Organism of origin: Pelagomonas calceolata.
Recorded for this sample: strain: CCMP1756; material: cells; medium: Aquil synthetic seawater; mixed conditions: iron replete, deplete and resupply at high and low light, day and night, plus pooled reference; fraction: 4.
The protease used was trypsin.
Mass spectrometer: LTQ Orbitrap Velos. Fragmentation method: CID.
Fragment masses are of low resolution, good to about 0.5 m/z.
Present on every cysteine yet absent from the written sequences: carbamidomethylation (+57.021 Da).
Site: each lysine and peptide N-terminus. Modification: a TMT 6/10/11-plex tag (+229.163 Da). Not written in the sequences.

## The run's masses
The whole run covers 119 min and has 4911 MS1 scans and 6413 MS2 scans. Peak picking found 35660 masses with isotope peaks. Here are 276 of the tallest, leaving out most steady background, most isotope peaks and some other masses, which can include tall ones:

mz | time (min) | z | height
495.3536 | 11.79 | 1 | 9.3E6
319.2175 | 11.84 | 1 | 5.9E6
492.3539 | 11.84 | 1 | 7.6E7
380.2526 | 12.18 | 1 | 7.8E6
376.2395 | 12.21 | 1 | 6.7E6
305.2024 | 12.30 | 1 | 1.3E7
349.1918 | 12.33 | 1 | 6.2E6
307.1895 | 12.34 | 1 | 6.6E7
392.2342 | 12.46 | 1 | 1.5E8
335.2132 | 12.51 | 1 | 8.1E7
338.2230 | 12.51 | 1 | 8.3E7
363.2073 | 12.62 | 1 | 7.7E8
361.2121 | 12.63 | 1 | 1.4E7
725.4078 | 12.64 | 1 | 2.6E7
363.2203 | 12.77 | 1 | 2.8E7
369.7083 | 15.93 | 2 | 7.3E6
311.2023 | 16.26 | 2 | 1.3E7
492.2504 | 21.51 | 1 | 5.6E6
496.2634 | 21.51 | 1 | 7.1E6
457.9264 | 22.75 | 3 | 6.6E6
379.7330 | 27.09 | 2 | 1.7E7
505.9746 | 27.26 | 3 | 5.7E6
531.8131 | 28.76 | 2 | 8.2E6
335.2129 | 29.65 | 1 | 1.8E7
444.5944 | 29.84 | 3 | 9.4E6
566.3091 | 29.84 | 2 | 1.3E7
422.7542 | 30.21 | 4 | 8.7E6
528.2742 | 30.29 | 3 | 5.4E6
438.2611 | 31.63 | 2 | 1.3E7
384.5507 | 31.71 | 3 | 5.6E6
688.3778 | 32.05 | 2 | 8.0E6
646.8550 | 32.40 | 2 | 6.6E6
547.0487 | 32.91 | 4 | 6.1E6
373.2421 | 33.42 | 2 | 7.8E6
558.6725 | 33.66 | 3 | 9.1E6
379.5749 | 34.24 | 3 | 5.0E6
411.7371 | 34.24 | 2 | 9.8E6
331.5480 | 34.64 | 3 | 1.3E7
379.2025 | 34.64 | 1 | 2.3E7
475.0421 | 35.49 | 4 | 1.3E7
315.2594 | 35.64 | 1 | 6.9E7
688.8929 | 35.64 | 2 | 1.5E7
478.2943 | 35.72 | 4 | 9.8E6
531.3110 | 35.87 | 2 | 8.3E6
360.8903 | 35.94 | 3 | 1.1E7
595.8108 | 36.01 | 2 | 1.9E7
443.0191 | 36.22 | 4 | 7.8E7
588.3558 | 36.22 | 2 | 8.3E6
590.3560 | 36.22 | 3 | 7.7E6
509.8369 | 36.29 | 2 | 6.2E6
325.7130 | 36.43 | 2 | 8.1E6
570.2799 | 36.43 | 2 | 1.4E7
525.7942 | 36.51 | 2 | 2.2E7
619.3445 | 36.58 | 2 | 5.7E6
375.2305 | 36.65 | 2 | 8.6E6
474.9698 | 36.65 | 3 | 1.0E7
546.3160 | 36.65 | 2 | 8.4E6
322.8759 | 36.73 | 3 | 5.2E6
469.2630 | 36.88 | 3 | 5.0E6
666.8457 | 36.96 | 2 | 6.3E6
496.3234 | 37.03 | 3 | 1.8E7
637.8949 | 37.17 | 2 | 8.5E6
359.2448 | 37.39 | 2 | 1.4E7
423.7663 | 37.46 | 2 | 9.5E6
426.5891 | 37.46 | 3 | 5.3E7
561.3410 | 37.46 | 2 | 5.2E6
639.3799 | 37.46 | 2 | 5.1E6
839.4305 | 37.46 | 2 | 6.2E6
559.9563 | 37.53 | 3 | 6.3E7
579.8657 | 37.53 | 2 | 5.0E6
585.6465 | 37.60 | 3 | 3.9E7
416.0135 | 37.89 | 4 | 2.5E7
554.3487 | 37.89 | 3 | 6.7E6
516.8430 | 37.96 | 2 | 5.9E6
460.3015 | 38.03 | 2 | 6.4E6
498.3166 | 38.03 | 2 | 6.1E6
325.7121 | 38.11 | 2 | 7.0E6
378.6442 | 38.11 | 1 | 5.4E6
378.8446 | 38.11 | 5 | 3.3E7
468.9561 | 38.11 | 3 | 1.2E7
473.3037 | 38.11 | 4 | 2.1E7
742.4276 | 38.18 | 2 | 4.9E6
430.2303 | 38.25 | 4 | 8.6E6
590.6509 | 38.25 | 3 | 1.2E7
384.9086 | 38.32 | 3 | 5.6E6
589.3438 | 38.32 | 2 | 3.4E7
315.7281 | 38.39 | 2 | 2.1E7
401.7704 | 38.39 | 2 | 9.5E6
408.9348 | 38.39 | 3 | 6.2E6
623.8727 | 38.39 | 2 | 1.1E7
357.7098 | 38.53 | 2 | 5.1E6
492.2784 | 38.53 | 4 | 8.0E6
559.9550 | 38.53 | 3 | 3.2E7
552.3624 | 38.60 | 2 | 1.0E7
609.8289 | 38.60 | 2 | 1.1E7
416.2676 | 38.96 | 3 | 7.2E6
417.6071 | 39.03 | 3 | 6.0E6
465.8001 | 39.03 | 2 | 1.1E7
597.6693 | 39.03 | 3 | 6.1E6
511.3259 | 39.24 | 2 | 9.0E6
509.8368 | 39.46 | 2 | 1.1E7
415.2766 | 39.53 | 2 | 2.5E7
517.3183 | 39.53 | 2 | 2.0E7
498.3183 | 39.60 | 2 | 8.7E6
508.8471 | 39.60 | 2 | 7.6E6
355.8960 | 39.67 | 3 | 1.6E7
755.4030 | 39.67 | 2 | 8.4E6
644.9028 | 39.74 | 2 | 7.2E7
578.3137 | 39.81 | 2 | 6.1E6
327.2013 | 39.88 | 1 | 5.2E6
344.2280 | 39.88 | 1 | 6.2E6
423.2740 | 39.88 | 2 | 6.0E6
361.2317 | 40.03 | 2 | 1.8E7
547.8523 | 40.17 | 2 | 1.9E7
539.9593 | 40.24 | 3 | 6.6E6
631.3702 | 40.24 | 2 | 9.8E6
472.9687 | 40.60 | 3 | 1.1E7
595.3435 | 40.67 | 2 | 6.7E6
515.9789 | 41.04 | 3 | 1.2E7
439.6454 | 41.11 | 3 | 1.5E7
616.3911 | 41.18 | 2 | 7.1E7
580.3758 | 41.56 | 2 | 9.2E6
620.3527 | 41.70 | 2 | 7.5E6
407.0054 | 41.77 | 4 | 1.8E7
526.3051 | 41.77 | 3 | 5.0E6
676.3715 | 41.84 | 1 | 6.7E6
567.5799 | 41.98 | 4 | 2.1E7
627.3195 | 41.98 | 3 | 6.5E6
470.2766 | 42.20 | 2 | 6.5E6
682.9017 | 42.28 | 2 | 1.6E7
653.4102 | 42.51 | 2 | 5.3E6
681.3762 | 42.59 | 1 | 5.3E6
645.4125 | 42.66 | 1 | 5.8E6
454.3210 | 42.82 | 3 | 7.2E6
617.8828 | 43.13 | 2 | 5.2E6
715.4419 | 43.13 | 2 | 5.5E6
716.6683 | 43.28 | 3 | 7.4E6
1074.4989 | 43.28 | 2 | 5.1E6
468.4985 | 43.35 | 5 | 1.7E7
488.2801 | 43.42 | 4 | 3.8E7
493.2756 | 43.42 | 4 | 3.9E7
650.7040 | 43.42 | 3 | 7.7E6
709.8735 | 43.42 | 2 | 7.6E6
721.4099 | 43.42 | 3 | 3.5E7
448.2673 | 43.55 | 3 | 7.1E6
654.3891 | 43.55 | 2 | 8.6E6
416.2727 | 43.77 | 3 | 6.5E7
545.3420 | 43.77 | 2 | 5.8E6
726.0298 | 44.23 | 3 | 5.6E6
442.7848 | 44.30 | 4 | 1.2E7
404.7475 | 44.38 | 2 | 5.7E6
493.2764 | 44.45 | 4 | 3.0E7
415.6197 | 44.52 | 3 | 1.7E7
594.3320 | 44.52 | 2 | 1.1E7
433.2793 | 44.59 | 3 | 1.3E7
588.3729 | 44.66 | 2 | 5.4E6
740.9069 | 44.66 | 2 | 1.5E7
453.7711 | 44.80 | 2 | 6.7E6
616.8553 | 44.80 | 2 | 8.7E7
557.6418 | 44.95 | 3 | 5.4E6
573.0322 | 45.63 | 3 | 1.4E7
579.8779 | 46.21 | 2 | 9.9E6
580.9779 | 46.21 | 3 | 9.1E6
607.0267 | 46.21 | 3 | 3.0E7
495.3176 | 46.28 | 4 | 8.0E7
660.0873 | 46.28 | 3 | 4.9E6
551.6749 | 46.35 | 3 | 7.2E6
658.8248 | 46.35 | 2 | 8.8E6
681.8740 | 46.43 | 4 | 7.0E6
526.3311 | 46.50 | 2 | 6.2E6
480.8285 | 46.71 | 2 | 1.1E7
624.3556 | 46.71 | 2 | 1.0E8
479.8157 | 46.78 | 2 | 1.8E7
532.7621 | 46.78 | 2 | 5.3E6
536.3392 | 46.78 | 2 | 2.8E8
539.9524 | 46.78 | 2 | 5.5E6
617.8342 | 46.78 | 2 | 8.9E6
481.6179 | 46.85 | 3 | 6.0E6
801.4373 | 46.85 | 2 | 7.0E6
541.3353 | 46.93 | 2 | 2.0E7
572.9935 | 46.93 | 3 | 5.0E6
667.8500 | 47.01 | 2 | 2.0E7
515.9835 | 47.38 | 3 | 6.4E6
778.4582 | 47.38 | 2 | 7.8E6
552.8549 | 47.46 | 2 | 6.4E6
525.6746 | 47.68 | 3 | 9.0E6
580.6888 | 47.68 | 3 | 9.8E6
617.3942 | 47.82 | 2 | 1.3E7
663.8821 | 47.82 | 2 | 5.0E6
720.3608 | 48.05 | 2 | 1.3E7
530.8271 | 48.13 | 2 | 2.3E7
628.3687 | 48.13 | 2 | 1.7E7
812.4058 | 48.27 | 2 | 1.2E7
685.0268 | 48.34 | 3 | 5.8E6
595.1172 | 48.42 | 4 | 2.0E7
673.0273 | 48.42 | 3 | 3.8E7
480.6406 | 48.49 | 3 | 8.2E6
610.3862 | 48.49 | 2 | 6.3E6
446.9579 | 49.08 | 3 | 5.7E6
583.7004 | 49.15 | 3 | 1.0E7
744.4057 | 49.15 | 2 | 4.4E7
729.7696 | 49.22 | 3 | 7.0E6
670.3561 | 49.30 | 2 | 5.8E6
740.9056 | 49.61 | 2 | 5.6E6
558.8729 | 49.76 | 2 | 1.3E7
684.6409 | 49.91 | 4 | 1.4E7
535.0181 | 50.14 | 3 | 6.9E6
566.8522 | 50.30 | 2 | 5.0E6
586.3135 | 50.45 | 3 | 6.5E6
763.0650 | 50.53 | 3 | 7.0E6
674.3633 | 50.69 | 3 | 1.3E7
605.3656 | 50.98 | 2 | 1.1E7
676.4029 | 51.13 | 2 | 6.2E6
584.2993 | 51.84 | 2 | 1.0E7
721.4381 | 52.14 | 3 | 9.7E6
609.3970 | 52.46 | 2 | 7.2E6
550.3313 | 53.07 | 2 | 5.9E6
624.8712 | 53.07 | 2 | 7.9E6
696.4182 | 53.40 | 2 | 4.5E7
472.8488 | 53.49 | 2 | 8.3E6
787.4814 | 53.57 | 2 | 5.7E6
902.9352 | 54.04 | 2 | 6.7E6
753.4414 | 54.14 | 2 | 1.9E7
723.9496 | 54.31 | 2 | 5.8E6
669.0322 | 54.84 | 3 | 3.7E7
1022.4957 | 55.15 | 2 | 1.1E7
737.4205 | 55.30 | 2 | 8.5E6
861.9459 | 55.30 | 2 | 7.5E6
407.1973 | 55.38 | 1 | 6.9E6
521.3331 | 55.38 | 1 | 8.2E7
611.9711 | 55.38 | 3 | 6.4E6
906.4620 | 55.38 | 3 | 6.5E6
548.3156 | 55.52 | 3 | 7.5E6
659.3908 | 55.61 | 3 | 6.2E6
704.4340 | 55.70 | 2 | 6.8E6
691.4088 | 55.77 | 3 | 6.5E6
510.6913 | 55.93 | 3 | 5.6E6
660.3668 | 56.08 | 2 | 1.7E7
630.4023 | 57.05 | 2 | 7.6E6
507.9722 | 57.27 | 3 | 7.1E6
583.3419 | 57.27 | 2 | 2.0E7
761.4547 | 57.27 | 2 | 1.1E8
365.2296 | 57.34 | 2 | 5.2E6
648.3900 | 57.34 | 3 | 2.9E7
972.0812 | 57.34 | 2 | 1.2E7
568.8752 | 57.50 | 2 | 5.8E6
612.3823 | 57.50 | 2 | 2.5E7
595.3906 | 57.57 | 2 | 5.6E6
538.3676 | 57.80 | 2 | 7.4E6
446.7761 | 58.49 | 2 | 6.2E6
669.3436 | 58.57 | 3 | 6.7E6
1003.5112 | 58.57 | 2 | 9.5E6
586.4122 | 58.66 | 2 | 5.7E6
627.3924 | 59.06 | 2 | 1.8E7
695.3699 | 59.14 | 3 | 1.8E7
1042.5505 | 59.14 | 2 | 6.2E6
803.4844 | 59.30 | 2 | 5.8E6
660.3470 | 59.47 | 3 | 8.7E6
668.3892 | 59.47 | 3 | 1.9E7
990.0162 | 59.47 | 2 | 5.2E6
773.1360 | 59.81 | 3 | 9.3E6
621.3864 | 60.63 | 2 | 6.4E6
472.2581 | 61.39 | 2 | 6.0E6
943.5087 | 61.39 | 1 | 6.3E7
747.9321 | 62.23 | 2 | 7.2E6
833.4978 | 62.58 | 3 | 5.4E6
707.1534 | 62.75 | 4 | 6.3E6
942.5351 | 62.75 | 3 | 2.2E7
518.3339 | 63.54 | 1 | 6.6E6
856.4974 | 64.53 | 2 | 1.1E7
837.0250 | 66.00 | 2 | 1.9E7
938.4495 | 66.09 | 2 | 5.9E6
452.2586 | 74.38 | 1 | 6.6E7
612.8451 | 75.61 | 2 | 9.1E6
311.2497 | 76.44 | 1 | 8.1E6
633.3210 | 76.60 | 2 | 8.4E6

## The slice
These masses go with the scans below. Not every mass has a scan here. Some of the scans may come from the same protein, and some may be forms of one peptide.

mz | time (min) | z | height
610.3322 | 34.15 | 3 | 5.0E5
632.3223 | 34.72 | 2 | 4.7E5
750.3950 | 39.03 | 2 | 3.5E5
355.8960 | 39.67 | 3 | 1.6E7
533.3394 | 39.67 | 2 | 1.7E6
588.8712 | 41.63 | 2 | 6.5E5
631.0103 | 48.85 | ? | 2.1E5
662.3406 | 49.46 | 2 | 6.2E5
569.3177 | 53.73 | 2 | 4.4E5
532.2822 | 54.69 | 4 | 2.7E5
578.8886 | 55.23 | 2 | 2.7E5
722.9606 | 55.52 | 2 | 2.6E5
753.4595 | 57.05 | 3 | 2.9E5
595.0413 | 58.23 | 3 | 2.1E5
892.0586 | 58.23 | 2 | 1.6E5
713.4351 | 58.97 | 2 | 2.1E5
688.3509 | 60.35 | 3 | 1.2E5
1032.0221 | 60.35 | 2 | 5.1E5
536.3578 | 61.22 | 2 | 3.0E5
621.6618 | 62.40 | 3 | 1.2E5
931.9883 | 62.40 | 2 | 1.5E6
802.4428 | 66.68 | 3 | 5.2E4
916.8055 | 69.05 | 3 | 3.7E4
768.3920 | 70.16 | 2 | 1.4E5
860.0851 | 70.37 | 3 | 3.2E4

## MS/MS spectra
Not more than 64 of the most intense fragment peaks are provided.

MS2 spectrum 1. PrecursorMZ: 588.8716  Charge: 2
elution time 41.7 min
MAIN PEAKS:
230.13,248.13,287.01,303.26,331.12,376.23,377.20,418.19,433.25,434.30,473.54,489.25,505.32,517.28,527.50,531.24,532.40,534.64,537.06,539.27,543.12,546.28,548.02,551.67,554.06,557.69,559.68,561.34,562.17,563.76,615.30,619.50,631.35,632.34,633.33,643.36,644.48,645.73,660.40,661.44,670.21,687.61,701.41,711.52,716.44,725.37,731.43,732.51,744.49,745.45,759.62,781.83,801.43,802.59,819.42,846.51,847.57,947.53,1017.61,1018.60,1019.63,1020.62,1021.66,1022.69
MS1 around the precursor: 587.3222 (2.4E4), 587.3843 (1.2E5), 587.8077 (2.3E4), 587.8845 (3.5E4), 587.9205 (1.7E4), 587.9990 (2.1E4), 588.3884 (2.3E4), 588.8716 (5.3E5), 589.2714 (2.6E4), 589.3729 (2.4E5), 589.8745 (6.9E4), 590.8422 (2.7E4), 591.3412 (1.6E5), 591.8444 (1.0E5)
Fragment matches: y1 at 376.23 | y2 at 433.25 | b4 at 631.35 | y4 at 660.40 | y3 at 546.28 | b3 at 517.28 | y5 at 759.62 | y6 at 846.51 | b2 at 418.19 | b1 at 331.12 | a3 at 489.25 | b5 at 744.49 | a5 at 716.44 | y6 isotope at 847.57 | a1 at 303.26 | b4 isotope at 632.34 | y2 isotope at 434.30 | y1 isotope at 377.20 | b6 at 801.43
Proposed sequence: TSVNIGK, probability 0.99

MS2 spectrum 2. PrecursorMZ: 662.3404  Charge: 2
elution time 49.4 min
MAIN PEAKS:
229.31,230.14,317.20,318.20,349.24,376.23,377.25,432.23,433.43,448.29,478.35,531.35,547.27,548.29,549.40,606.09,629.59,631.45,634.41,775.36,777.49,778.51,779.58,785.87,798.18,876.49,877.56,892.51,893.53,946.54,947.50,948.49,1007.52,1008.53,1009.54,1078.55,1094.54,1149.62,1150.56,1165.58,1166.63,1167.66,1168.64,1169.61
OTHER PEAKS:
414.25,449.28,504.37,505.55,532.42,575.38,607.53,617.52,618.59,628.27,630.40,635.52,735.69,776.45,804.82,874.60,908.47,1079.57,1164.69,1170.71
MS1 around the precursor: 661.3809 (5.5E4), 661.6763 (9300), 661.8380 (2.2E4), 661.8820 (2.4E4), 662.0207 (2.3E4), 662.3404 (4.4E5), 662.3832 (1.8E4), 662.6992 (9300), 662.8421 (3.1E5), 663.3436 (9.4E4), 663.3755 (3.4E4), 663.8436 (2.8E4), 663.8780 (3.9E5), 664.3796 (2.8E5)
Fragment matches: y3 at 317.20 | y4 at 432.23 | y5 at 547.27 | b7 at 1007.52 | b5 at 777.49 | b6 at 892.51 | b5 isotope at 778.51 | b1 at 377.25 | b3 at 549.40 | b7 isotope at 1008.53 | y9 at 947.50 | y5 isotope at 548.29 | b2 at 448.29 | b6 isotope at 893.53 | y7 at 775.36 | y4 isotope at 433.43 | b3-H2O at 531.35 | b9 at 1149.62 | b8 at 1078.55 | y8 at 876.49 | y9 isotope at 948.49 | a4 at 634.41 | a1 at 349.24 | y8 isotope at 877.56 | b9 isotope at 1150.56 | y7 isotope at 776.45 | b3-H2O isotope at 532.42 | b8 isotope at 1079.57 | b2 isotope at 449.28 | y4-H2O at 414.25
Proposed sequence: FATLDDDAAR, probability 0.99

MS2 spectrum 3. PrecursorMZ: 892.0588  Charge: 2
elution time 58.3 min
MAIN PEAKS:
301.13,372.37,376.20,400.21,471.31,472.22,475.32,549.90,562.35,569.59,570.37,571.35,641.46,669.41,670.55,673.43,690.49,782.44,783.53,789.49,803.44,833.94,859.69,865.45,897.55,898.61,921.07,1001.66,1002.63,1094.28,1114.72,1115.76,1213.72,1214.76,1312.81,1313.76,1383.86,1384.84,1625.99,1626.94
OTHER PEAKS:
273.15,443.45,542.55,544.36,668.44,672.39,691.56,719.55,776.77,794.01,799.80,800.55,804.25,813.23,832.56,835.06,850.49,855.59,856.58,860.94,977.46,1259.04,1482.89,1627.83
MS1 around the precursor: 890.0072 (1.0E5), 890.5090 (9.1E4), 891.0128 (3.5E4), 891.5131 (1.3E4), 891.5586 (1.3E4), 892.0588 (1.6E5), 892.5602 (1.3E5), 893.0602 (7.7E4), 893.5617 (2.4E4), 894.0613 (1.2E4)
Fragment matches: b5 at 669.41 | b4 at 570.37 | b3 at 471.31 | b6 at 782.44 | b2 at 400.21 | y8 at 1114.72 | y7 at 1001.66 | y9 at 1213.72 | y1 at 376.20 | b7 at 897.55 | y4 at 690.49 | y3 at 562.35 | b5 isotope at 670.55 | y7 isotope at 1002.63 | b1 at 301.13 | b4 isotope at 571.35 | y9 isotope at 1214.76 | y11 at 1383.86 | y4-NH3 at 673.43 | y10 at 1312.81 | y8 isotope at 1115.76 | b6 isotope at 783.53 | b7 isotope at 898.61 | b3 isotope at 472.22 | y11 isotope at 1384.84 | a2 at 372.37 | y2 at 475.32 | y10 isotope at 1313.76 | y5 at 789.49 | a5 at 641.46 | a1 at 273.15 | a3 at 443.45 | y3-H2O at 544.36 | y4-H2O at 672.39 | y12 at 1482.89 | y4 isotope at 691.56
Proposed sequence: AVAVVIDPVQSVK, probability 0.99

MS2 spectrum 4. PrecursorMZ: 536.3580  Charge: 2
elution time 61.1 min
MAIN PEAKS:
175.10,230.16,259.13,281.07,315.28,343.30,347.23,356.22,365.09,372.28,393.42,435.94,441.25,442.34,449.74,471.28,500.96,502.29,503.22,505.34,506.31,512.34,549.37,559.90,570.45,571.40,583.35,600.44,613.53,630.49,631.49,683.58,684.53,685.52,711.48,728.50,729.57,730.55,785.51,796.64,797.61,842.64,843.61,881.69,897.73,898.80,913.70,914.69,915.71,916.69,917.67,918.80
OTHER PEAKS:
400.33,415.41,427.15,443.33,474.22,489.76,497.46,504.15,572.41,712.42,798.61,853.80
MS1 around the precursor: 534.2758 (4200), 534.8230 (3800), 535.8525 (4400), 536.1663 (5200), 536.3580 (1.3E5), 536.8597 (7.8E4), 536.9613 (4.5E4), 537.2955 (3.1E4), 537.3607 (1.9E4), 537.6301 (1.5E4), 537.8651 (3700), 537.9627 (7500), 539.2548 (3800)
Fragment matches: b4 at 683.58 | b3 at 570.45 | y6 at 729.57 | b5 at 796.64 | b1 at 343.30 | b2 at 442.34 | b4 isotope at 684.53 | y5 at 630.49 | a1 at 315.28 | b5 isotope at 797.61 | y1 at 175.10 | y6 isotope at 730.55 | b6 at 897.73 | y4 at 502.29 | b3 isotope at 571.40 | y5 isotope at 631.49 | y3-NH3 at 372.28 | b2 isotope at 443.33
Proposed sequence: LVQLLTR, probability 0.99

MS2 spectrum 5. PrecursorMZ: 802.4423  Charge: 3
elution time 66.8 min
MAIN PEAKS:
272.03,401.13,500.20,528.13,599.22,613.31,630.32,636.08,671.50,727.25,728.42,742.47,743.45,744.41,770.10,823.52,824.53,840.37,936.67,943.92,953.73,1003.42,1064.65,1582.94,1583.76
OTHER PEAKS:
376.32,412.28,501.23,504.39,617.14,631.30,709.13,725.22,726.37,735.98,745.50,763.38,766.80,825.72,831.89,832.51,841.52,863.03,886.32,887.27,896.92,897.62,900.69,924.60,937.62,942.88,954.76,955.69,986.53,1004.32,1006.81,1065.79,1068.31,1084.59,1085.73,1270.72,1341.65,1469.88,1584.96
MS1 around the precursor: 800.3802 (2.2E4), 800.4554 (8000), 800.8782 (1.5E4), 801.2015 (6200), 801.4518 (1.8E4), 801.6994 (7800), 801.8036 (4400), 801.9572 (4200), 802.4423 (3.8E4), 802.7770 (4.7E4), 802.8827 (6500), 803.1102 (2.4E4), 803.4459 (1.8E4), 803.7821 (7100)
Fragment matches: b5 at 743.45 | y7 at 823.52 | b17++ at 1003.42 | y7 isotope at 824.53 | b5 isotope at 744.41 | b16++ at 953.73 | b11++ at 671.50 | y3 at 401.13 | y8 at 936.67 | b10++ at 636.08 | y9 at 1064.65 | y17-H2O++ at 943.92 | y2 at 272.03 | y4 at 500.20 | b4 at 630.32 | b6 or b14++ at 840.37 | y5 at 613.31 | y8 isotope at 937.62 | b8 at 1084.59 | y6 at 726.37 | y9 isotope at 1065.79 | y7++ at 412.28 | b8 isotope at 1085.73 | b11 at 1341.65 | b10 at 1270.72 | b15++ at 896.92 | b4 isotope at 631.30
Proposed sequence: SALEIPDEGEAQLPIIVEPR, probability 0.99

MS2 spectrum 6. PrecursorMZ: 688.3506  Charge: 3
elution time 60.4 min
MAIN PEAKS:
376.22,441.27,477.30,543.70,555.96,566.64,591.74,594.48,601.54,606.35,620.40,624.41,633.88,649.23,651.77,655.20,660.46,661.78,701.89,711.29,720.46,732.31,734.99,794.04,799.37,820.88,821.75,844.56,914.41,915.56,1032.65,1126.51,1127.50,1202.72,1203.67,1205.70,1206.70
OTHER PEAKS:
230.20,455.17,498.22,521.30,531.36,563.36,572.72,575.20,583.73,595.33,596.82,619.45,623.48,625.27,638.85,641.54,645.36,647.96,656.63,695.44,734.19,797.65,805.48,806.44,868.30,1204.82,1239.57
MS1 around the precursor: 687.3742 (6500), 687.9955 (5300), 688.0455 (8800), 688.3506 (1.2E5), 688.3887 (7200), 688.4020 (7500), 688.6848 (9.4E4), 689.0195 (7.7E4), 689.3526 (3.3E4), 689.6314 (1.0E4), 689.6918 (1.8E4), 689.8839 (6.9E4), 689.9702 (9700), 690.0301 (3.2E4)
Fragment matches: b10++ at 720.46 | b12++ at 844.56 | y2 at 477.30 | b11++ at 794.04 | y3 at 624.41 | b8++ at 620.40 | b5 at 914.41 | y1 at 376.22 | b7 at 1126.51 | y3-H2O at 606.35 | b10-H2O++ at 711.29 | b7 isotope at 1127.50 | b5 isotope at 915.56 | b4 at 799.37 | y4 at 695.44 | y8++ at 575.20 | b8 at 1239.57 | b2 at 521.30 | y5-H2O at 806.44 | y3 isotope at 625.27
Proposed sequence: QYYDDPDLEAFTK, probability 0.99

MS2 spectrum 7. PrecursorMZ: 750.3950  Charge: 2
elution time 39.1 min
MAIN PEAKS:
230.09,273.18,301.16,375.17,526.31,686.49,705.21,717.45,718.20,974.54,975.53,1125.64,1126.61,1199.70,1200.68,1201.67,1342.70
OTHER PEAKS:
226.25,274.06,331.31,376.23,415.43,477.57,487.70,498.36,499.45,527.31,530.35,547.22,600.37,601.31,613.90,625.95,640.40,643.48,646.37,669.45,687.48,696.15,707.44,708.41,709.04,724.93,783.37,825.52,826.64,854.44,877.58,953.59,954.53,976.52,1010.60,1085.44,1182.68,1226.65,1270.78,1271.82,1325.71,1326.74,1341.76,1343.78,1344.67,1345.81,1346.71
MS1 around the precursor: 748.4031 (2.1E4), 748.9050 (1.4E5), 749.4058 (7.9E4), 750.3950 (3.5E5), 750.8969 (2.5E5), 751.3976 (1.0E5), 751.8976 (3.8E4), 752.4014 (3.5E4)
Fragment matches: y7 at 717.45 | y11 at 1199.70 | y11 isotope at 1200.68 | y9 at 974.54 | b1 at 301.16 | y9 isotope at 975.53 | y3 at 375.17 | b9 at 1125.64 | b3 at 526.31 | a1 at 273.18 | b9 isotope at 1126.61 | a3 at 498.36 | y11++ at 600.37 | b7 at 953.59 | b6 at 854.44 | y5 at 547.22 | y11-NH3 at 1182.68 | y3 isotope at 376.23 | b3 isotope at 527.31 | y6 at 646.37 | b11 at 1325.71 | b10 at 1226.65 | b7 isotope at 954.53 | b11 isotope at 1326.74 | b5 at 783.37 | y8 at 877.58 | y5-NH3 at 530.35 | b8 at 1010.60
Proposed sequence: APQPCAVGDTVR, probability 0.99

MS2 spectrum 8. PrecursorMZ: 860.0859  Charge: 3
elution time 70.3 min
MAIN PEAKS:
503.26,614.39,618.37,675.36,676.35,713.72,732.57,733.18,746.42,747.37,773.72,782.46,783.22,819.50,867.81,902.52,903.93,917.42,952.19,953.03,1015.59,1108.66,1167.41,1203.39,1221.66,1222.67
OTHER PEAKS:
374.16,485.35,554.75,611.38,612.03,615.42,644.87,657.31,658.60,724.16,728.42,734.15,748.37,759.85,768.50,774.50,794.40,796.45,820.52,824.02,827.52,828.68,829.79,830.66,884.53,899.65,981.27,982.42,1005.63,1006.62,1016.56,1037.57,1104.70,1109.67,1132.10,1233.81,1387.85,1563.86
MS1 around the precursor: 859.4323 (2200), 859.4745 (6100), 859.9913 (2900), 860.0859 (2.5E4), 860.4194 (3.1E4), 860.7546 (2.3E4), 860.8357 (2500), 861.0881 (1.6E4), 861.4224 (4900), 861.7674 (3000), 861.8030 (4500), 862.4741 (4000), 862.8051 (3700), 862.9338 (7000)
Fragment matches: b15++ at 917.42 | b11++ at 733.18 | y7 at 675.36 | b12++ at 782.46 | y8 at 746.42 | y10 at 902.52 | b14++ at 867.81 | y7 isotope at 676.35 | y8 isotope at 747.37 | b9 at 1221.66 | y6 at 618.37 | b21++ at 1167.41 | b9 isotope at 1222.67 | b12-H2O++ at 773.72 | y11 at 1015.59 | b8 at 1108.66 | y5 at 503.26 | b7 at 1037.57 | y9-H2O at 827.52 | b17++ at 981.27 | b4 at 794.40 | y11 isotope at 1016.56 | b12 at 1563.86 | b8 isotope at 1109.67 | y8-H2O at 728.42 | y7-H2O at 657.31 | y5-H2O at 485.35
Proposed sequence: QCEFGDAALNEVLGVAGDEGAAR, probability 0.99

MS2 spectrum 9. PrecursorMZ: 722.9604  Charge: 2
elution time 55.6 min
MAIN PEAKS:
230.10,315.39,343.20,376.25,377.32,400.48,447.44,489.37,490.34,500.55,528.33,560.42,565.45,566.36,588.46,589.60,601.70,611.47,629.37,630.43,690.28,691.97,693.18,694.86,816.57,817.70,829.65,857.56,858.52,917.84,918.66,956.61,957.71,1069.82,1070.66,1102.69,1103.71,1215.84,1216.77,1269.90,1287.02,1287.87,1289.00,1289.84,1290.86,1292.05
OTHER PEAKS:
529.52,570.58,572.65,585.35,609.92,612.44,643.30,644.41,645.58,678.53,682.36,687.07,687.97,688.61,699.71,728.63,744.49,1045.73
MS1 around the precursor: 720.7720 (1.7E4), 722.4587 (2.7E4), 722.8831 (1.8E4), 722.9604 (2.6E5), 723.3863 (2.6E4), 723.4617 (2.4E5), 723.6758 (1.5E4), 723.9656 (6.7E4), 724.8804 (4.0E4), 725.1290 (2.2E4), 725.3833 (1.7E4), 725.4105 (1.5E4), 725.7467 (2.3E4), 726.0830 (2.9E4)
Fragment matches: y1 at 376.25 | b6 at 857.56 | y2 at 489.37 | y6 at 917.84 | b4 at 629.37 | y3 at 588.46 | b3 at 528.33 | y8 at 1102.69 | b7 at 956.61 | y5 at 816.57 | y8 isotope at 1103.71 | b1 at 343.20 | b6 isotope at 858.52 | y3 isotope at 589.60 | b7 isotope at 957.71 | y6 isotope at 918.66 | b4-H2O at 611.47 | y5 isotope at 817.70 | y1 isotope at 377.32 | b4 isotope at 630.43 | y2 isotope at 490.34 | b3 isotope at 529.52 | b5 at 728.63 | y7 at 1045.73 | y3-H2O at 570.58
Proposed sequence: LGQTVEVLK, probability 0.99

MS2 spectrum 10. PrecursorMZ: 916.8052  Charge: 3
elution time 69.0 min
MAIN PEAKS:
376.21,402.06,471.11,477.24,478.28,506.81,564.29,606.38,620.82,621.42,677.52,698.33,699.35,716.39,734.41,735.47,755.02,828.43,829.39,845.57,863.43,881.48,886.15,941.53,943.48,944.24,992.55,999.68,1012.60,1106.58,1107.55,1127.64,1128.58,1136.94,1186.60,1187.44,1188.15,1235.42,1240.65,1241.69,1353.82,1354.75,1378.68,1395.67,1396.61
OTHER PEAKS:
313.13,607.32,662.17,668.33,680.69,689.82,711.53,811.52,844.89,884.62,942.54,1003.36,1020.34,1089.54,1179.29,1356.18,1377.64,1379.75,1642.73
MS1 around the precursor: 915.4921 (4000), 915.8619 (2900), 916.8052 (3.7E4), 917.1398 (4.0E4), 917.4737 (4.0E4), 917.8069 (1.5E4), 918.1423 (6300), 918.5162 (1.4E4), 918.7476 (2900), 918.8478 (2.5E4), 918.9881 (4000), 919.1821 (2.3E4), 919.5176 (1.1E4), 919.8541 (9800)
Fragment matches: b18++ at 1136.94 | b11 at 1353.82 | b11++ at 677.52 | b10++ at 620.82 | b19++ at 1187.44 | b6 at 828.43 | y2 at 477.24 | b11 isotope at 1354.75 | b9 at 1127.64 | y1 at 376.21 | b15++ at 943.48 | b10 at 1240.65 | y3 at 606.38 | y9 at 1395.67 | y7 at 1106.58 | y5 at 863.43 | b5 at 699.35 | y4 at 734.41 | b7 at 941.53 | b8++ at 506.81 | b9++ at 564.29 | b10 isotope at 1241.69 | y9 isotope at 1396.61 | y9++ at 698.33 | b6 isotope at 829.39 | b8 at 1012.60 | y9-NH3 at 1378.68 | y10++ at 755.02 | y4-H2O at 716.39 | y6 at 992.55 | b9 isotope at 1128.58 | y7 isotope at 1107.55 | y2 isotope at 478.28 | y7-NH3 at 1089.54 | y11++ at 811.52 | y3 isotope at 607.32 | b7 isotope at 942.54 | y9-H2O at 1377.64 | y9-NH3 isotope at 1379.75 | b11-H2O++ at 668.33 | b13 at 1642.73
Proposed sequence: ATPSIEIADLICENEEQETK, probability 0.99

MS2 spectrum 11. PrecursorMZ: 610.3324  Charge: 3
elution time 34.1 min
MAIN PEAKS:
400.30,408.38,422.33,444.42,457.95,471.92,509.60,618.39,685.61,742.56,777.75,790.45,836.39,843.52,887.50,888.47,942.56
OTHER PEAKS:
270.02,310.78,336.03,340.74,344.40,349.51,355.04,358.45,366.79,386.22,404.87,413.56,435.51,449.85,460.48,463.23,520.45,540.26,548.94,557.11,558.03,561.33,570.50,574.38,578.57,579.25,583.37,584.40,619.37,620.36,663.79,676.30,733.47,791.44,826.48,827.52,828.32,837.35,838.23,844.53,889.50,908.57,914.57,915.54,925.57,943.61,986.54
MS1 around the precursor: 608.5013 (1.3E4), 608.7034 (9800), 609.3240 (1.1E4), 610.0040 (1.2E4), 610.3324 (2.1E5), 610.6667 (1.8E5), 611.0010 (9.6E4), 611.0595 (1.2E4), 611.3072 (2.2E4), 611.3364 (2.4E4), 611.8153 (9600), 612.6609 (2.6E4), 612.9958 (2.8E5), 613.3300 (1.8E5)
Fragment matches: b5++ at 422.33 | y9 at 887.50 | b6++ at 471.92 | y6 at 618.39 | y9 isotope at 888.47 | y9++ at 444.42 | b5 at 843.52 | y8 at 790.45 | b6 at 942.56 | b11++ at 685.61 | b13++ at 777.75 | y6 isotope at 619.37 | y9-H2O++ at 435.51 | a6 at 914.57 | b1 at 386.22 | b6 isotope at 943.61 | y8 isotope at 791.44 | b5 isotope at 844.53 | b5-NH3 at 826.48 | y10 at 986.54 | b7++ at 520.45 | b6-NH3 at 925.57 | y5 at 561.33
Proposed sequence: RNNTQVPGDGTLATR, probability 0.98

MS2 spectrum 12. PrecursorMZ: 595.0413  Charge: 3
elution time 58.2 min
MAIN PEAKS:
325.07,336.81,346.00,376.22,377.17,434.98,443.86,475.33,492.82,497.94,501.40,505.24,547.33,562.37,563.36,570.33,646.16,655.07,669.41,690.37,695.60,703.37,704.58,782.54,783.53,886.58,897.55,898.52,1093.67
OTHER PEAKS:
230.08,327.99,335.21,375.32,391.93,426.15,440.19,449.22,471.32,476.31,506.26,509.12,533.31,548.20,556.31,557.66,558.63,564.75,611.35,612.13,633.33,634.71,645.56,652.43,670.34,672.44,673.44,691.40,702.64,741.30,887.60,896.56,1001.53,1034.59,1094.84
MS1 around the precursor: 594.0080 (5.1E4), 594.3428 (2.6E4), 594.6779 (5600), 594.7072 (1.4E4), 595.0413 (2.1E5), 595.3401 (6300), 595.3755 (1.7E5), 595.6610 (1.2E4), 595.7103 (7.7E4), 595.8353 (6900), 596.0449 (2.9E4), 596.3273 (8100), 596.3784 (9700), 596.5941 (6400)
Same neutral mass as scan 3, at another charge and at about the same time. The peaks in common include scan 3's b5, b6, b7, y1, y2, y3, y4 and y7.
Fragment matches: y1 at 376.22 | b12-H2O++ at 695.60 | y6++ at 443.86 | b11++ at 655.07 | b7 at 897.55 | b8++ at 497.94 | y3 at 562.37 | y2 at 475.33 | b11-H2O++ at 646.16 | b12++ at 704.58 | b5 at 669.41 | y4 at 690.37 | b6 at 782.54 | y7++ at 501.40 | b7 isotope at 898.52 | b9++ at 547.33 | y1 isotope at 377.17 | b4 at 570.33 | b9 at 1093.67 | b6 isotope at 783.53 | y3 isotope at 563.36 | y4++ at 346.00 | y6 at 886.58 | y8++ at 557.66 | y4-H2O at 672.44 | b7-H2O++ at 440.19 | b10++ at 611.35 | y4 isotope at 691.40 | b3 at 471.32 | b6++ at 391.93 | b9 isotope at 1094.84 | b5 isotope at 670.34 | y7 at 1001.53 | b7++ at 449.22 | y6 isotope at 887.60 | y2 isotope at 476.31
Proposed sequence: AVAVVIDPVQSVK, probability 0.99

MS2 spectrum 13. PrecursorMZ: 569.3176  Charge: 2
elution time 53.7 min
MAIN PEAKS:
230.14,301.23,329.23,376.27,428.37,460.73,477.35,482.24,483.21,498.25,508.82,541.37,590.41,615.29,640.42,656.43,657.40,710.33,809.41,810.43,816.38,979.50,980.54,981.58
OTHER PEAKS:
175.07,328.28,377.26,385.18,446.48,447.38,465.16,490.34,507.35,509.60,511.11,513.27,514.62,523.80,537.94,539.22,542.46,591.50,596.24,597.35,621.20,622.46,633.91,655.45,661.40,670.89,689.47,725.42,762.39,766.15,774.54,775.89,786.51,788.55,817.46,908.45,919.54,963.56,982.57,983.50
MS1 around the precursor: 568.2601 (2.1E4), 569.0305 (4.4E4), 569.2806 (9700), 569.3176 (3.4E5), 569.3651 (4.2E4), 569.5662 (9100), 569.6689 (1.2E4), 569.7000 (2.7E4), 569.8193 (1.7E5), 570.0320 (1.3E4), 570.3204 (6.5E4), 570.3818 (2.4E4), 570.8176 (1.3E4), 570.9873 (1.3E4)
Fragment matches: y3 at 482.24 | b4 at 656.43 | b4 isotope at 657.40 | y6 at 809.41 | b1 at 329.23 | b2 at 428.37 | y3 isotope at 483.21 | b3 at 541.37 | b5 at 816.38 | a1 at 301.23 | y6 isotope at 810.43 | y5 at 710.33 | b6 at 963.56 | y1 at 175.07 | b5 isotope at 817.46 | b3 isotope at 542.46 | y3-NH3 at 465.16
Proposed sequence: VVIDCFR, probability 0.99

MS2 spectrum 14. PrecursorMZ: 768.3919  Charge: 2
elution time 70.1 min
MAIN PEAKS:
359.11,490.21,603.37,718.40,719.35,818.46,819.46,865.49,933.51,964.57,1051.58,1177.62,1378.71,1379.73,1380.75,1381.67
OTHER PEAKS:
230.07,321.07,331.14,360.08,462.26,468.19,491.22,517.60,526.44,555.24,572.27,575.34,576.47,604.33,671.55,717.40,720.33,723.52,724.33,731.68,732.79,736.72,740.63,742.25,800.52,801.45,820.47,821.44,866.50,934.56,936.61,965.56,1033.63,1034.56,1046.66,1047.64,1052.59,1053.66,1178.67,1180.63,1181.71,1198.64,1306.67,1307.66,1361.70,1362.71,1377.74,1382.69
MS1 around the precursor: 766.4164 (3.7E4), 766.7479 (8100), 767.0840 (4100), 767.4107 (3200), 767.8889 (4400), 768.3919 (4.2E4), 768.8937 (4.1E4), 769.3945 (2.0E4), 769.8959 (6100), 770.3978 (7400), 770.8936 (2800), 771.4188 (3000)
Fragment matches: b4 at 718.40 | y6 at 818.46 | y6 isotope at 819.46 | b4 isotope at 719.35 | b5 at 865.49 | b1 at 359.11 | b2 at 490.21 | y9 at 1177.62 | y7 at 933.51 | b6 at 964.57 | b3 at 603.37 | b7 at 1051.58 | b7-H2O at 1033.63 | y8 at 1046.66 | a1 at 331.14 | y9 isotope at 1178.67 | b5 isotope at 866.50 | y4 at 572.27 | y7 isotope at 934.56 | b8-H2O at 1180.63 | y8 isotope at 1047.64 | a2 at 462.26 | b6 isotope at 965.56 | a3 at 575.34 | b8-H2O isotope at 1181.71 | b2 isotope at 491.22 | y4-NH3 at 555.24 | b9 isotope at 1362.71 | y3-NH3 at 468.19 | b7 isotope at 1052.59 | b9 at 1361.70 | b8 at 1198.64 | b7-H2O isotope at 1034.56 | b1 isotope at 360.08 | y6-NH3 at 801.45 | y6-H2O at 800.52 | b3 isotope at 604.33 | a6 at 936.61
Proposed sequence: EMIDFVSFYR, probability 0.99

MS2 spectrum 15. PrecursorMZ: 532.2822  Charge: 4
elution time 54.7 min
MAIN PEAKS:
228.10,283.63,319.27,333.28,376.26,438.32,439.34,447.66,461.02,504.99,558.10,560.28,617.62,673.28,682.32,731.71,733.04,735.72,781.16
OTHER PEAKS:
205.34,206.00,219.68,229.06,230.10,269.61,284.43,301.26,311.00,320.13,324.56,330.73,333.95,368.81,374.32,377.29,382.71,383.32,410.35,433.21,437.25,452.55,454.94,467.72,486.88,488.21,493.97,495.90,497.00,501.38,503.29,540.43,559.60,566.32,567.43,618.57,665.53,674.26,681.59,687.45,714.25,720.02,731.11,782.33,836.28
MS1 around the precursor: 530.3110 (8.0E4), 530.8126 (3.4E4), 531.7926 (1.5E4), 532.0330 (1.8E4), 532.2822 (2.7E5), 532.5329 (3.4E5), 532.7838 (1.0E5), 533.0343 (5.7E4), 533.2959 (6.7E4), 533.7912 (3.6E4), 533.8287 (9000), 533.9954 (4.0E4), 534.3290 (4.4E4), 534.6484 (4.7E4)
Fragment matches: no assignments
Proposed sequence: unidentified

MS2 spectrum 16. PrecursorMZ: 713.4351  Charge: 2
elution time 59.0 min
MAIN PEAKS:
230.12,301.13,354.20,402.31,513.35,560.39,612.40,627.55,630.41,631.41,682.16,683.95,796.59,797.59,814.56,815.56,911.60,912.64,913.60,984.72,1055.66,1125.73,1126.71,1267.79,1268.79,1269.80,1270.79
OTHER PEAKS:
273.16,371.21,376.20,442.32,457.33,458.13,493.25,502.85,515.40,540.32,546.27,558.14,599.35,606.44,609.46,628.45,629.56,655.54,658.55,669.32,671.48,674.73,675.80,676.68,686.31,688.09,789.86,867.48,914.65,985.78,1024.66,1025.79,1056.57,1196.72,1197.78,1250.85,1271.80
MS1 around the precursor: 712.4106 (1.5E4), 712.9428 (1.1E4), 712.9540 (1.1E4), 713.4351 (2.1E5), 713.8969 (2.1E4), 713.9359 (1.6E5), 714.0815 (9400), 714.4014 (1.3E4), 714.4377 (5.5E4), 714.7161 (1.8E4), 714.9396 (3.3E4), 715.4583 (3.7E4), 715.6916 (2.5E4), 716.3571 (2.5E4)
Fragment matches: b4 at 630.41 | y8 at 796.59 | y8 isotope at 797.59 | b6 at 814.56 | b4 isotope at 631.41 | b7 at 913.60 | b8 at 984.72 | b9 at 1055.66 | y9 at 911.60 | y11 at 1125.73 | b6 isotope at 815.56 | y5 at 513.35 | y6 or b4-H2O at 612.40 | b2 at 402.31 | y11 isotope at 1126.71 | b1 at 301.13 | y9 isotope at 912.64 | b3 at 515.40 | y3 at 371.21 | b8 isotope at 985.78 | y4 at 442.32 | y10 at 1024.66 | b9 isotope at 1056.57 | a1 at 273.16 | b7 isotope at 914.65
Proposed sequence: ATLDALVAAPVR, probability 0.99

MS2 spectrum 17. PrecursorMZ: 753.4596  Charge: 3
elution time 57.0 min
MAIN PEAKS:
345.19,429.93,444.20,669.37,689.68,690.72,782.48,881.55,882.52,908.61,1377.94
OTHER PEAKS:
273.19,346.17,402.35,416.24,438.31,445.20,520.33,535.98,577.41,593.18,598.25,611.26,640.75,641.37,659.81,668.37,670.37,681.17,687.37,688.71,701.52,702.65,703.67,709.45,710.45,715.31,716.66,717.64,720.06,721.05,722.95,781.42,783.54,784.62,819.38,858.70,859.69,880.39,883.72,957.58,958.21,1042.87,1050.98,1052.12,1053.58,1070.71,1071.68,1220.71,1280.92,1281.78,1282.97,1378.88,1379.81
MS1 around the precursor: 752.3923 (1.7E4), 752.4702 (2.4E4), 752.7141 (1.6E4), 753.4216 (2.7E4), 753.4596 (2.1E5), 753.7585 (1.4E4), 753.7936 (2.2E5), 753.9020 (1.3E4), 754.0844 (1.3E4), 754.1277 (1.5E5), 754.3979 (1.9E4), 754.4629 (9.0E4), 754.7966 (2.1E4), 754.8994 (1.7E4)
Fragment matches: y11++ at 689.68 | b7 at 881.55 | b6 at 782.48 | b5 at 669.37 | y11 at 1377.94 | y6++ at 429.93 | b7 isotope at 882.52 | b1 at 345.19 | b2 at 444.20 | y11 isotope at 1378.88 | b6 isotope at 783.54 | y8 at 1070.71 | y8++ at 535.98 | a2 at 416.24 | b5 isotope at 670.37 | y10 at 1280.92 | b17++ at 1042.87 | y8 isotope at 1071.68 | b4 at 598.25 | y6 at 858.70 | y10 isotope at 1281.78 | b2 isotope at 445.20 | y17++ at 957.58 | y6 isotope at 859.69
Proposed sequence: DVPGAIVPPLPDKAVVGR, probability 0.99

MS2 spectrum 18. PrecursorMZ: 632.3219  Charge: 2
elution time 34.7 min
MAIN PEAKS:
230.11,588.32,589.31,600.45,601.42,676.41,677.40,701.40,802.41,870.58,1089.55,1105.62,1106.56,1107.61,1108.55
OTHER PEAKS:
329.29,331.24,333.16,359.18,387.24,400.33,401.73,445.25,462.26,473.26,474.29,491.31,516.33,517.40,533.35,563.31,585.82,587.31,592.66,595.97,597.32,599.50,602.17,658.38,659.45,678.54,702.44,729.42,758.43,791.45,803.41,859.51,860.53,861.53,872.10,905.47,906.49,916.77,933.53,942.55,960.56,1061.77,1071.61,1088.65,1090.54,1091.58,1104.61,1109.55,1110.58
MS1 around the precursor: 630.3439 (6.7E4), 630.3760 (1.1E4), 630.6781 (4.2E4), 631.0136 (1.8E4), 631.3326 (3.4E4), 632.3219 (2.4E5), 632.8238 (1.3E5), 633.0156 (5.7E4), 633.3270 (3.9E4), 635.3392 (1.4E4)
Fragment matches: b3 at 588.32 | y6 at 676.41 | b3 isotope at 589.31 | y6 isotope at 677.40 | b4 at 701.40 | b8 at 1089.55 | b5 at 802.41 | b1 at 359.18 | y8 at 905.47 | b6 at 859.51 | b2 at 473.26 | b8 isotope at 1090.54 | y6-H2O at 658.38 | a1 at 331.24 | b7 at 960.56 | b4 isotope at 702.44 | y8 isotope at 906.49 | b8-H2O at 1071.61 | b5 isotope at 803.41 | y5 at 563.31 | y7 at 791.45 | y4 at 462.26 | b6 isotope at 860.53 | b7-H2O at 942.55
Proposed sequence: ENDLTGTER, probability 0.99

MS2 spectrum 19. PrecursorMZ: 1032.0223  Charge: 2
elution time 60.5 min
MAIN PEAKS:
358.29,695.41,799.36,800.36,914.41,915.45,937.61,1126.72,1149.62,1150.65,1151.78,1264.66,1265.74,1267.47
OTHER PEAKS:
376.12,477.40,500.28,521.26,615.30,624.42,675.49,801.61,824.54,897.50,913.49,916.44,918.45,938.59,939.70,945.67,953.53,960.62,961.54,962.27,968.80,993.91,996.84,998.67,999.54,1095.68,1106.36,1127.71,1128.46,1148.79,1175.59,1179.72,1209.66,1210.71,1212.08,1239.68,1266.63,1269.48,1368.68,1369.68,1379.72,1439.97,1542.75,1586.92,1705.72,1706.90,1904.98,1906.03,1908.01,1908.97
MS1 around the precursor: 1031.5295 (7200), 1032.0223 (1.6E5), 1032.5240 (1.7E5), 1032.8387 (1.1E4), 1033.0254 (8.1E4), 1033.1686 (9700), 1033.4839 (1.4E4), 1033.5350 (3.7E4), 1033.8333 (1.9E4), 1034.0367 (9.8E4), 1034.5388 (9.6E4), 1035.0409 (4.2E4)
Same neutral mass as scan 6, in a different charge state and at about the same time. Shared peaks include scan 6's b2, b4, b5, b8, y2, y3 and y4.
Fragment matches: b5 at 914.41 | y8 at 1149.62 | y8 isotope at 1150.65 | b4 at 799.36 | b5 isotope at 915.45 | y6 at 937.61 | y9 at 1264.66 | y9 isotope at 1265.74 | y4 at 695.41 | b1 or y1-H2O at 358.29 | b4 isotope at 800.36 | y6 isotope at 938.59 | b2 at 521.26 | y3 at 624.42 | y12 at 1705.72 | y2 at 477.40 | b5-NH3 at 897.50 | y5 at 824.54 | b9 at 1368.68 | b9 isotope at 1369.68 | y11 at 1542.75 | b8 at 1239.68 | y10 at 1379.72 | y12 isotope at 1706.90
Proposed sequence: QYYDDPDLEAFTK, probability 0.99

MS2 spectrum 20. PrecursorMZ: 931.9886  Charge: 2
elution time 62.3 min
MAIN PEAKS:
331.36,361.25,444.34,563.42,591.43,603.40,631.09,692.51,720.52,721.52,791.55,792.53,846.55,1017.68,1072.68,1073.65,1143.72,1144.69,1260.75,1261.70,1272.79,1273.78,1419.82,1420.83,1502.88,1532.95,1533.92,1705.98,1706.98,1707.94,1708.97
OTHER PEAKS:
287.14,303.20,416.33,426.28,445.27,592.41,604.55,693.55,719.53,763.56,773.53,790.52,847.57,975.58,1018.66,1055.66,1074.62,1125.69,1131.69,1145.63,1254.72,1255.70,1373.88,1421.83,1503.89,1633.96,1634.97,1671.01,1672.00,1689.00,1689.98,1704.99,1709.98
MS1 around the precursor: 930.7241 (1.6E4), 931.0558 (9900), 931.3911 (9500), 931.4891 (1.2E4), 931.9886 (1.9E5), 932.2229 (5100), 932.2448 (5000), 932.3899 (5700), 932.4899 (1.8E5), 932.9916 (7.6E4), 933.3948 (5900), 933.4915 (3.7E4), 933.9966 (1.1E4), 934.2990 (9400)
Fragment matches: b4 at 720.52 | y9 at 1072.68 | b5 at 791.55 | y10 at 1143.72 | y9 isotope at 1073.65 | y10 isotope at 1144.69 | y12 at 1419.82 | b2 at 444.34 | y11 at 1272.79 | b3 at 591.43 | b4 isotope at 721.52 | y12 isotope at 1420.83 | y13 at 1532.95 | y7 at 846.55 | b5 isotope at 792.53 | b1 at 331.36 | y5 at 603.40 | y11 isotope at 1273.78 | b11 at 1502.88 | b9 at 1260.75 | b7 at 1017.68 | y13 isotope at 1533.92 | a4 at 692.51 | a3 or y10-H2O++ at 563.42 | y3 at 361.25 | b9 isotope at 1261.70 | b11 isotope at 1503.89 | y7 isotope at 847.57 | b3 isotope at 592.41 | a5 at 763.56 | b7 isotope at 1018.66 | b13 at 1689.00 | y11-H2O at 1254.72 | b8 at 1131.69 | a2 at 416.33 | b10 at 1373.88 | y10-H2O at 1125.69 | b13-H2O at 1671.01 | y9-NH3 at 1055.66 | b2 isotope at 445.27 | b5-H2O at 773.53 | y5 isotope at 604.55 | b13 isotope at 1689.98 | b2-H2O at 426.28 | y8 at 975.58 | a1 at 303.20
Proposed sequence: TLFEAPENELESVR, probability 0.99

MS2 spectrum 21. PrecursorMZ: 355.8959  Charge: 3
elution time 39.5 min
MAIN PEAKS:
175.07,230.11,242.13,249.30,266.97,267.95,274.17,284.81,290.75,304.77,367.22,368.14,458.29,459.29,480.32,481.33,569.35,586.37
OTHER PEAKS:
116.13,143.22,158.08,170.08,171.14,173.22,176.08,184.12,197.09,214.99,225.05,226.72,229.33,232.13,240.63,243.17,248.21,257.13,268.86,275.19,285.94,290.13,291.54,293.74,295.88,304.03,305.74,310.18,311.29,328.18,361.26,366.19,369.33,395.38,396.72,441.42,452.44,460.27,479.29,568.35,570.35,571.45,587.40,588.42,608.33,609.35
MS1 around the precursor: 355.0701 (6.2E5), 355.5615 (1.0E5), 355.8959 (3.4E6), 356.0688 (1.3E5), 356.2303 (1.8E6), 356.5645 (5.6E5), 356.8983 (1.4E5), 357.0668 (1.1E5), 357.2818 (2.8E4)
Fragment matches: b3++ at 304.77 | y4 at 458.29 | b1 at 367.22 | b2 at 480.32 | y5 at 586.37 | y5-NH3 at 569.35 | y4 isotope at 459.29 | y1 at 175.07 | b1 isotope at 368.14 | y2 at 274.17 | y4++ at 230.11 | b2 isotope at 481.33 | y5-NH3 isotope at 570.35 | b3 at 608.33 | b4++ at 361.26 | b5++ at 396.72 | b2++ at 240.63 | y5 isotope at 587.40 | y5++ at 293.74 | b1++ at 184.12 | y3-NH3 at 328.18 | y1-NH3 at 158.08 | b3 isotope at 609.35
Proposed sequence: HIQLAVR, probability 0.85 / HLQIAVR, probability 0.10

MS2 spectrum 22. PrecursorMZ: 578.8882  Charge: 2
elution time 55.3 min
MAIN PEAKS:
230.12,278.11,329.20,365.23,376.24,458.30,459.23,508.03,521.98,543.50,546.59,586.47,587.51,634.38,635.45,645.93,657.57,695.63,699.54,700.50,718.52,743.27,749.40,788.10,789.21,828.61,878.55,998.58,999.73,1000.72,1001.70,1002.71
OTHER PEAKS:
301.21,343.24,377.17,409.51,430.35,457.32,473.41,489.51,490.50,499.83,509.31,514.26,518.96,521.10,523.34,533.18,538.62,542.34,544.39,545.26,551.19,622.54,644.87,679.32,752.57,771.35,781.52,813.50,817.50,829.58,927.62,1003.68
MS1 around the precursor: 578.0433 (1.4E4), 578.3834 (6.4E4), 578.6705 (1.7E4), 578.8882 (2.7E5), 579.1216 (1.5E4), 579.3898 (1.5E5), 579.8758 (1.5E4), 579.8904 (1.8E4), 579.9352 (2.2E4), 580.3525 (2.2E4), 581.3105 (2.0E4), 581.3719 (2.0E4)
Fragment matches: no assignments
Proposed sequence: unassigned

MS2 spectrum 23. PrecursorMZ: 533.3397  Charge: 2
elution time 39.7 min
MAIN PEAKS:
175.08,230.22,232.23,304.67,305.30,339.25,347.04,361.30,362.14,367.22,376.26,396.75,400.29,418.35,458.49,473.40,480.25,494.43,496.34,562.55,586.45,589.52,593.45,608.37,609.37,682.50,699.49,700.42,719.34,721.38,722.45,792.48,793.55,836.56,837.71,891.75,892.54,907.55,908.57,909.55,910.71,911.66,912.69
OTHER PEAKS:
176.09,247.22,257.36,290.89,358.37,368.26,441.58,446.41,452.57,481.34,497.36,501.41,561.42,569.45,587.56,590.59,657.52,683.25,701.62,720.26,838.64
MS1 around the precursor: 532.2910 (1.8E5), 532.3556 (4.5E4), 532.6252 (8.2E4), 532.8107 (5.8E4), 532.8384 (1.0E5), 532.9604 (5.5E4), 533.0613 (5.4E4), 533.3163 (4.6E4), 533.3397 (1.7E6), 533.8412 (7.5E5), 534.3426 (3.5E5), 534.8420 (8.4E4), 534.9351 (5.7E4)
Same neutral mass as scan 21, in a different charge state and at about the same time. Shared peaks include scan 21's b1, b2, b3, b4++, y1 and y5.
Fragment matches: y6 at 699.49 | b4++ at 361.30 | b5 at 792.48 | b1 at 367.22 | b2 at 480.25 | b3 at 608.37 | b4 at 721.38 | y5 at 586.45 | y1 at 175.08 | y6 isotope at 700.42 | a1 at 339.25 | b5 isotope at 793.55 | b3 isotope at 609.37 | b4 isotope at 722.45 | y5 isotope at 587.56 | b6++ at 446.41 | b2 isotope at 481.34 | b1 isotope at 368.26 | y5-NH3 at 569.45
Proposed sequence: HIQLAVR, probability 0.85 / HLQIAVR, probability 0.10

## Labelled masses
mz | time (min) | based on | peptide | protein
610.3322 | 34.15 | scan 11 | RNNTQVPGDGTLATR | PX domain-containing protein (A0A8J2WT43)
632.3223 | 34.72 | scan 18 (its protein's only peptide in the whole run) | ENDLTGTER | Uncharacterized protein (A0A8J2SMB4) (rests on one peptide)
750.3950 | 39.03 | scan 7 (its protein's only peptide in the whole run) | APQPCAVGDTVR | 20 kDa chaperonin, chloroplastic (A0A6S8V3T8) (rests on one peptide)
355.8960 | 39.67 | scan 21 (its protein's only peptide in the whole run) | HIQLAVR | Histone H2A (A0A8J2X4E0) (rests on one peptide)
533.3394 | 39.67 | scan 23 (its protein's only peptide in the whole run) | HIQLAVR | Histone H2A (A0A8J2X4E0) (rests on one peptide)
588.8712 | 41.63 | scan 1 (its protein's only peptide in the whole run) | TSVNIGK | SSD domain-containing protein (A0A8J2WE21) (rests on one peptide)
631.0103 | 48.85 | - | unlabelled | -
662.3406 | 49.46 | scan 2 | FATLDDDAAR | MIF4G-like type 1 domain-containing protein (A0A8J2X4H0)
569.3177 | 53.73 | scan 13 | VVIDCFR | MPN domain-containing protein (A0A7S3ZUX7)
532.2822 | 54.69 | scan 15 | unlabelled | -
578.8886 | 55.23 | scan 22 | unlabelled | -
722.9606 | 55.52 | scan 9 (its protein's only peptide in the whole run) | LGQTVEVLK | Ubiquitin-like domain-containing protein (A0A8J2SIH4) (rests on one peptide)
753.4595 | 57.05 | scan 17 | DVPGAIVPPLPDKAVVGR | PX domain-containing protein (A0A8J2WT43)
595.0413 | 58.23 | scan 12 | AVAVVIDPVQSVK | MPN domain-containing protein (A0A7S3ZUX7)
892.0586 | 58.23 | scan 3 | AVAVVIDPVQSVK | MPN domain-containing protein (A0A7S3ZUX7)
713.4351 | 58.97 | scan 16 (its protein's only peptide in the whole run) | ATLDALVAAPVR | Protein arginine methyltransferase NDUFAF7 (A0A8J2SG80) (rests on one peptide)
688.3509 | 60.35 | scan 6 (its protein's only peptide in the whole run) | QYYDDPDLEAFTK | subtilisin (A0A7S3ZUM0) (rests on one peptide)
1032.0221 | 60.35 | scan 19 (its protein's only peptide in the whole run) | QYYDDPDLEAFTK | subtilisin (A0A7S3ZUM0) (rests on one peptide)
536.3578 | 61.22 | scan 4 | LVQLLTR | MIF4G-like type 1 domain-containing protein (A0A8J2X4H0)
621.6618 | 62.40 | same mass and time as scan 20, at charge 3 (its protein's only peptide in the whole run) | TLFEAPENELESVR | Roadblock/LAMTOR2 domain-containing protein (A0A6U1KG54) (rests on one peptide)
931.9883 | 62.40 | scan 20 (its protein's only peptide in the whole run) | TLFEAPENELESVR | Roadblock/LAMTOR2 domain-containing protein (A0A6U1KG54) (rests on one peptide)
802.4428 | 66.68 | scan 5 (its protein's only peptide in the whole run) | SALEIPDEGEAQLPIIVEPR | PKD/REJ-like domain-containing protein (A0A8J2T2H5) (rests on one peptide)
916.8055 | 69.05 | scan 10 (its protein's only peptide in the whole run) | ATPSIEIADLICENEEQETK | Saccharopine dehydrogenase NADP binding domain-containing protein (A0A8J2SNZ0) (rests on one peptide)
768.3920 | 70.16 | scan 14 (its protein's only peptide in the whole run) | EMIDFVSFYR | Photosystem II lipoprotein Psb27 (A0A7S3ZPN6) (rests on one peptide)
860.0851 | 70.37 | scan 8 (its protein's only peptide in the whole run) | QCEFGDAALNEVLGVAGDEGAAR | CobW C-terminal domain-containing protein (A0A8J2SRV0) (rests on one peptide)

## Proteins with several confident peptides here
- Scans 2 and 4: 2 peptides of MIF4G-like type 1 domain-containing protein (PECAL_6P05040, A0A8J2X4H0). These scans cover residues 78-84 and 512-521 of its 722 residues.
- Scans 3, 12 and 13: 2 peptides of MPN domain-containing protein (PCAL00307_LOCUS9910, A0A7S3ZUX7). These scans cover residues 158-170 and 173-179 of its 327 residues.
- Scans 11 and 17: 2 peptides of PX domain-containing protein (PECAL_2P02510, A0A8J2WT43). These scans cover residues 74-91 and 152-166 of its 426 residues.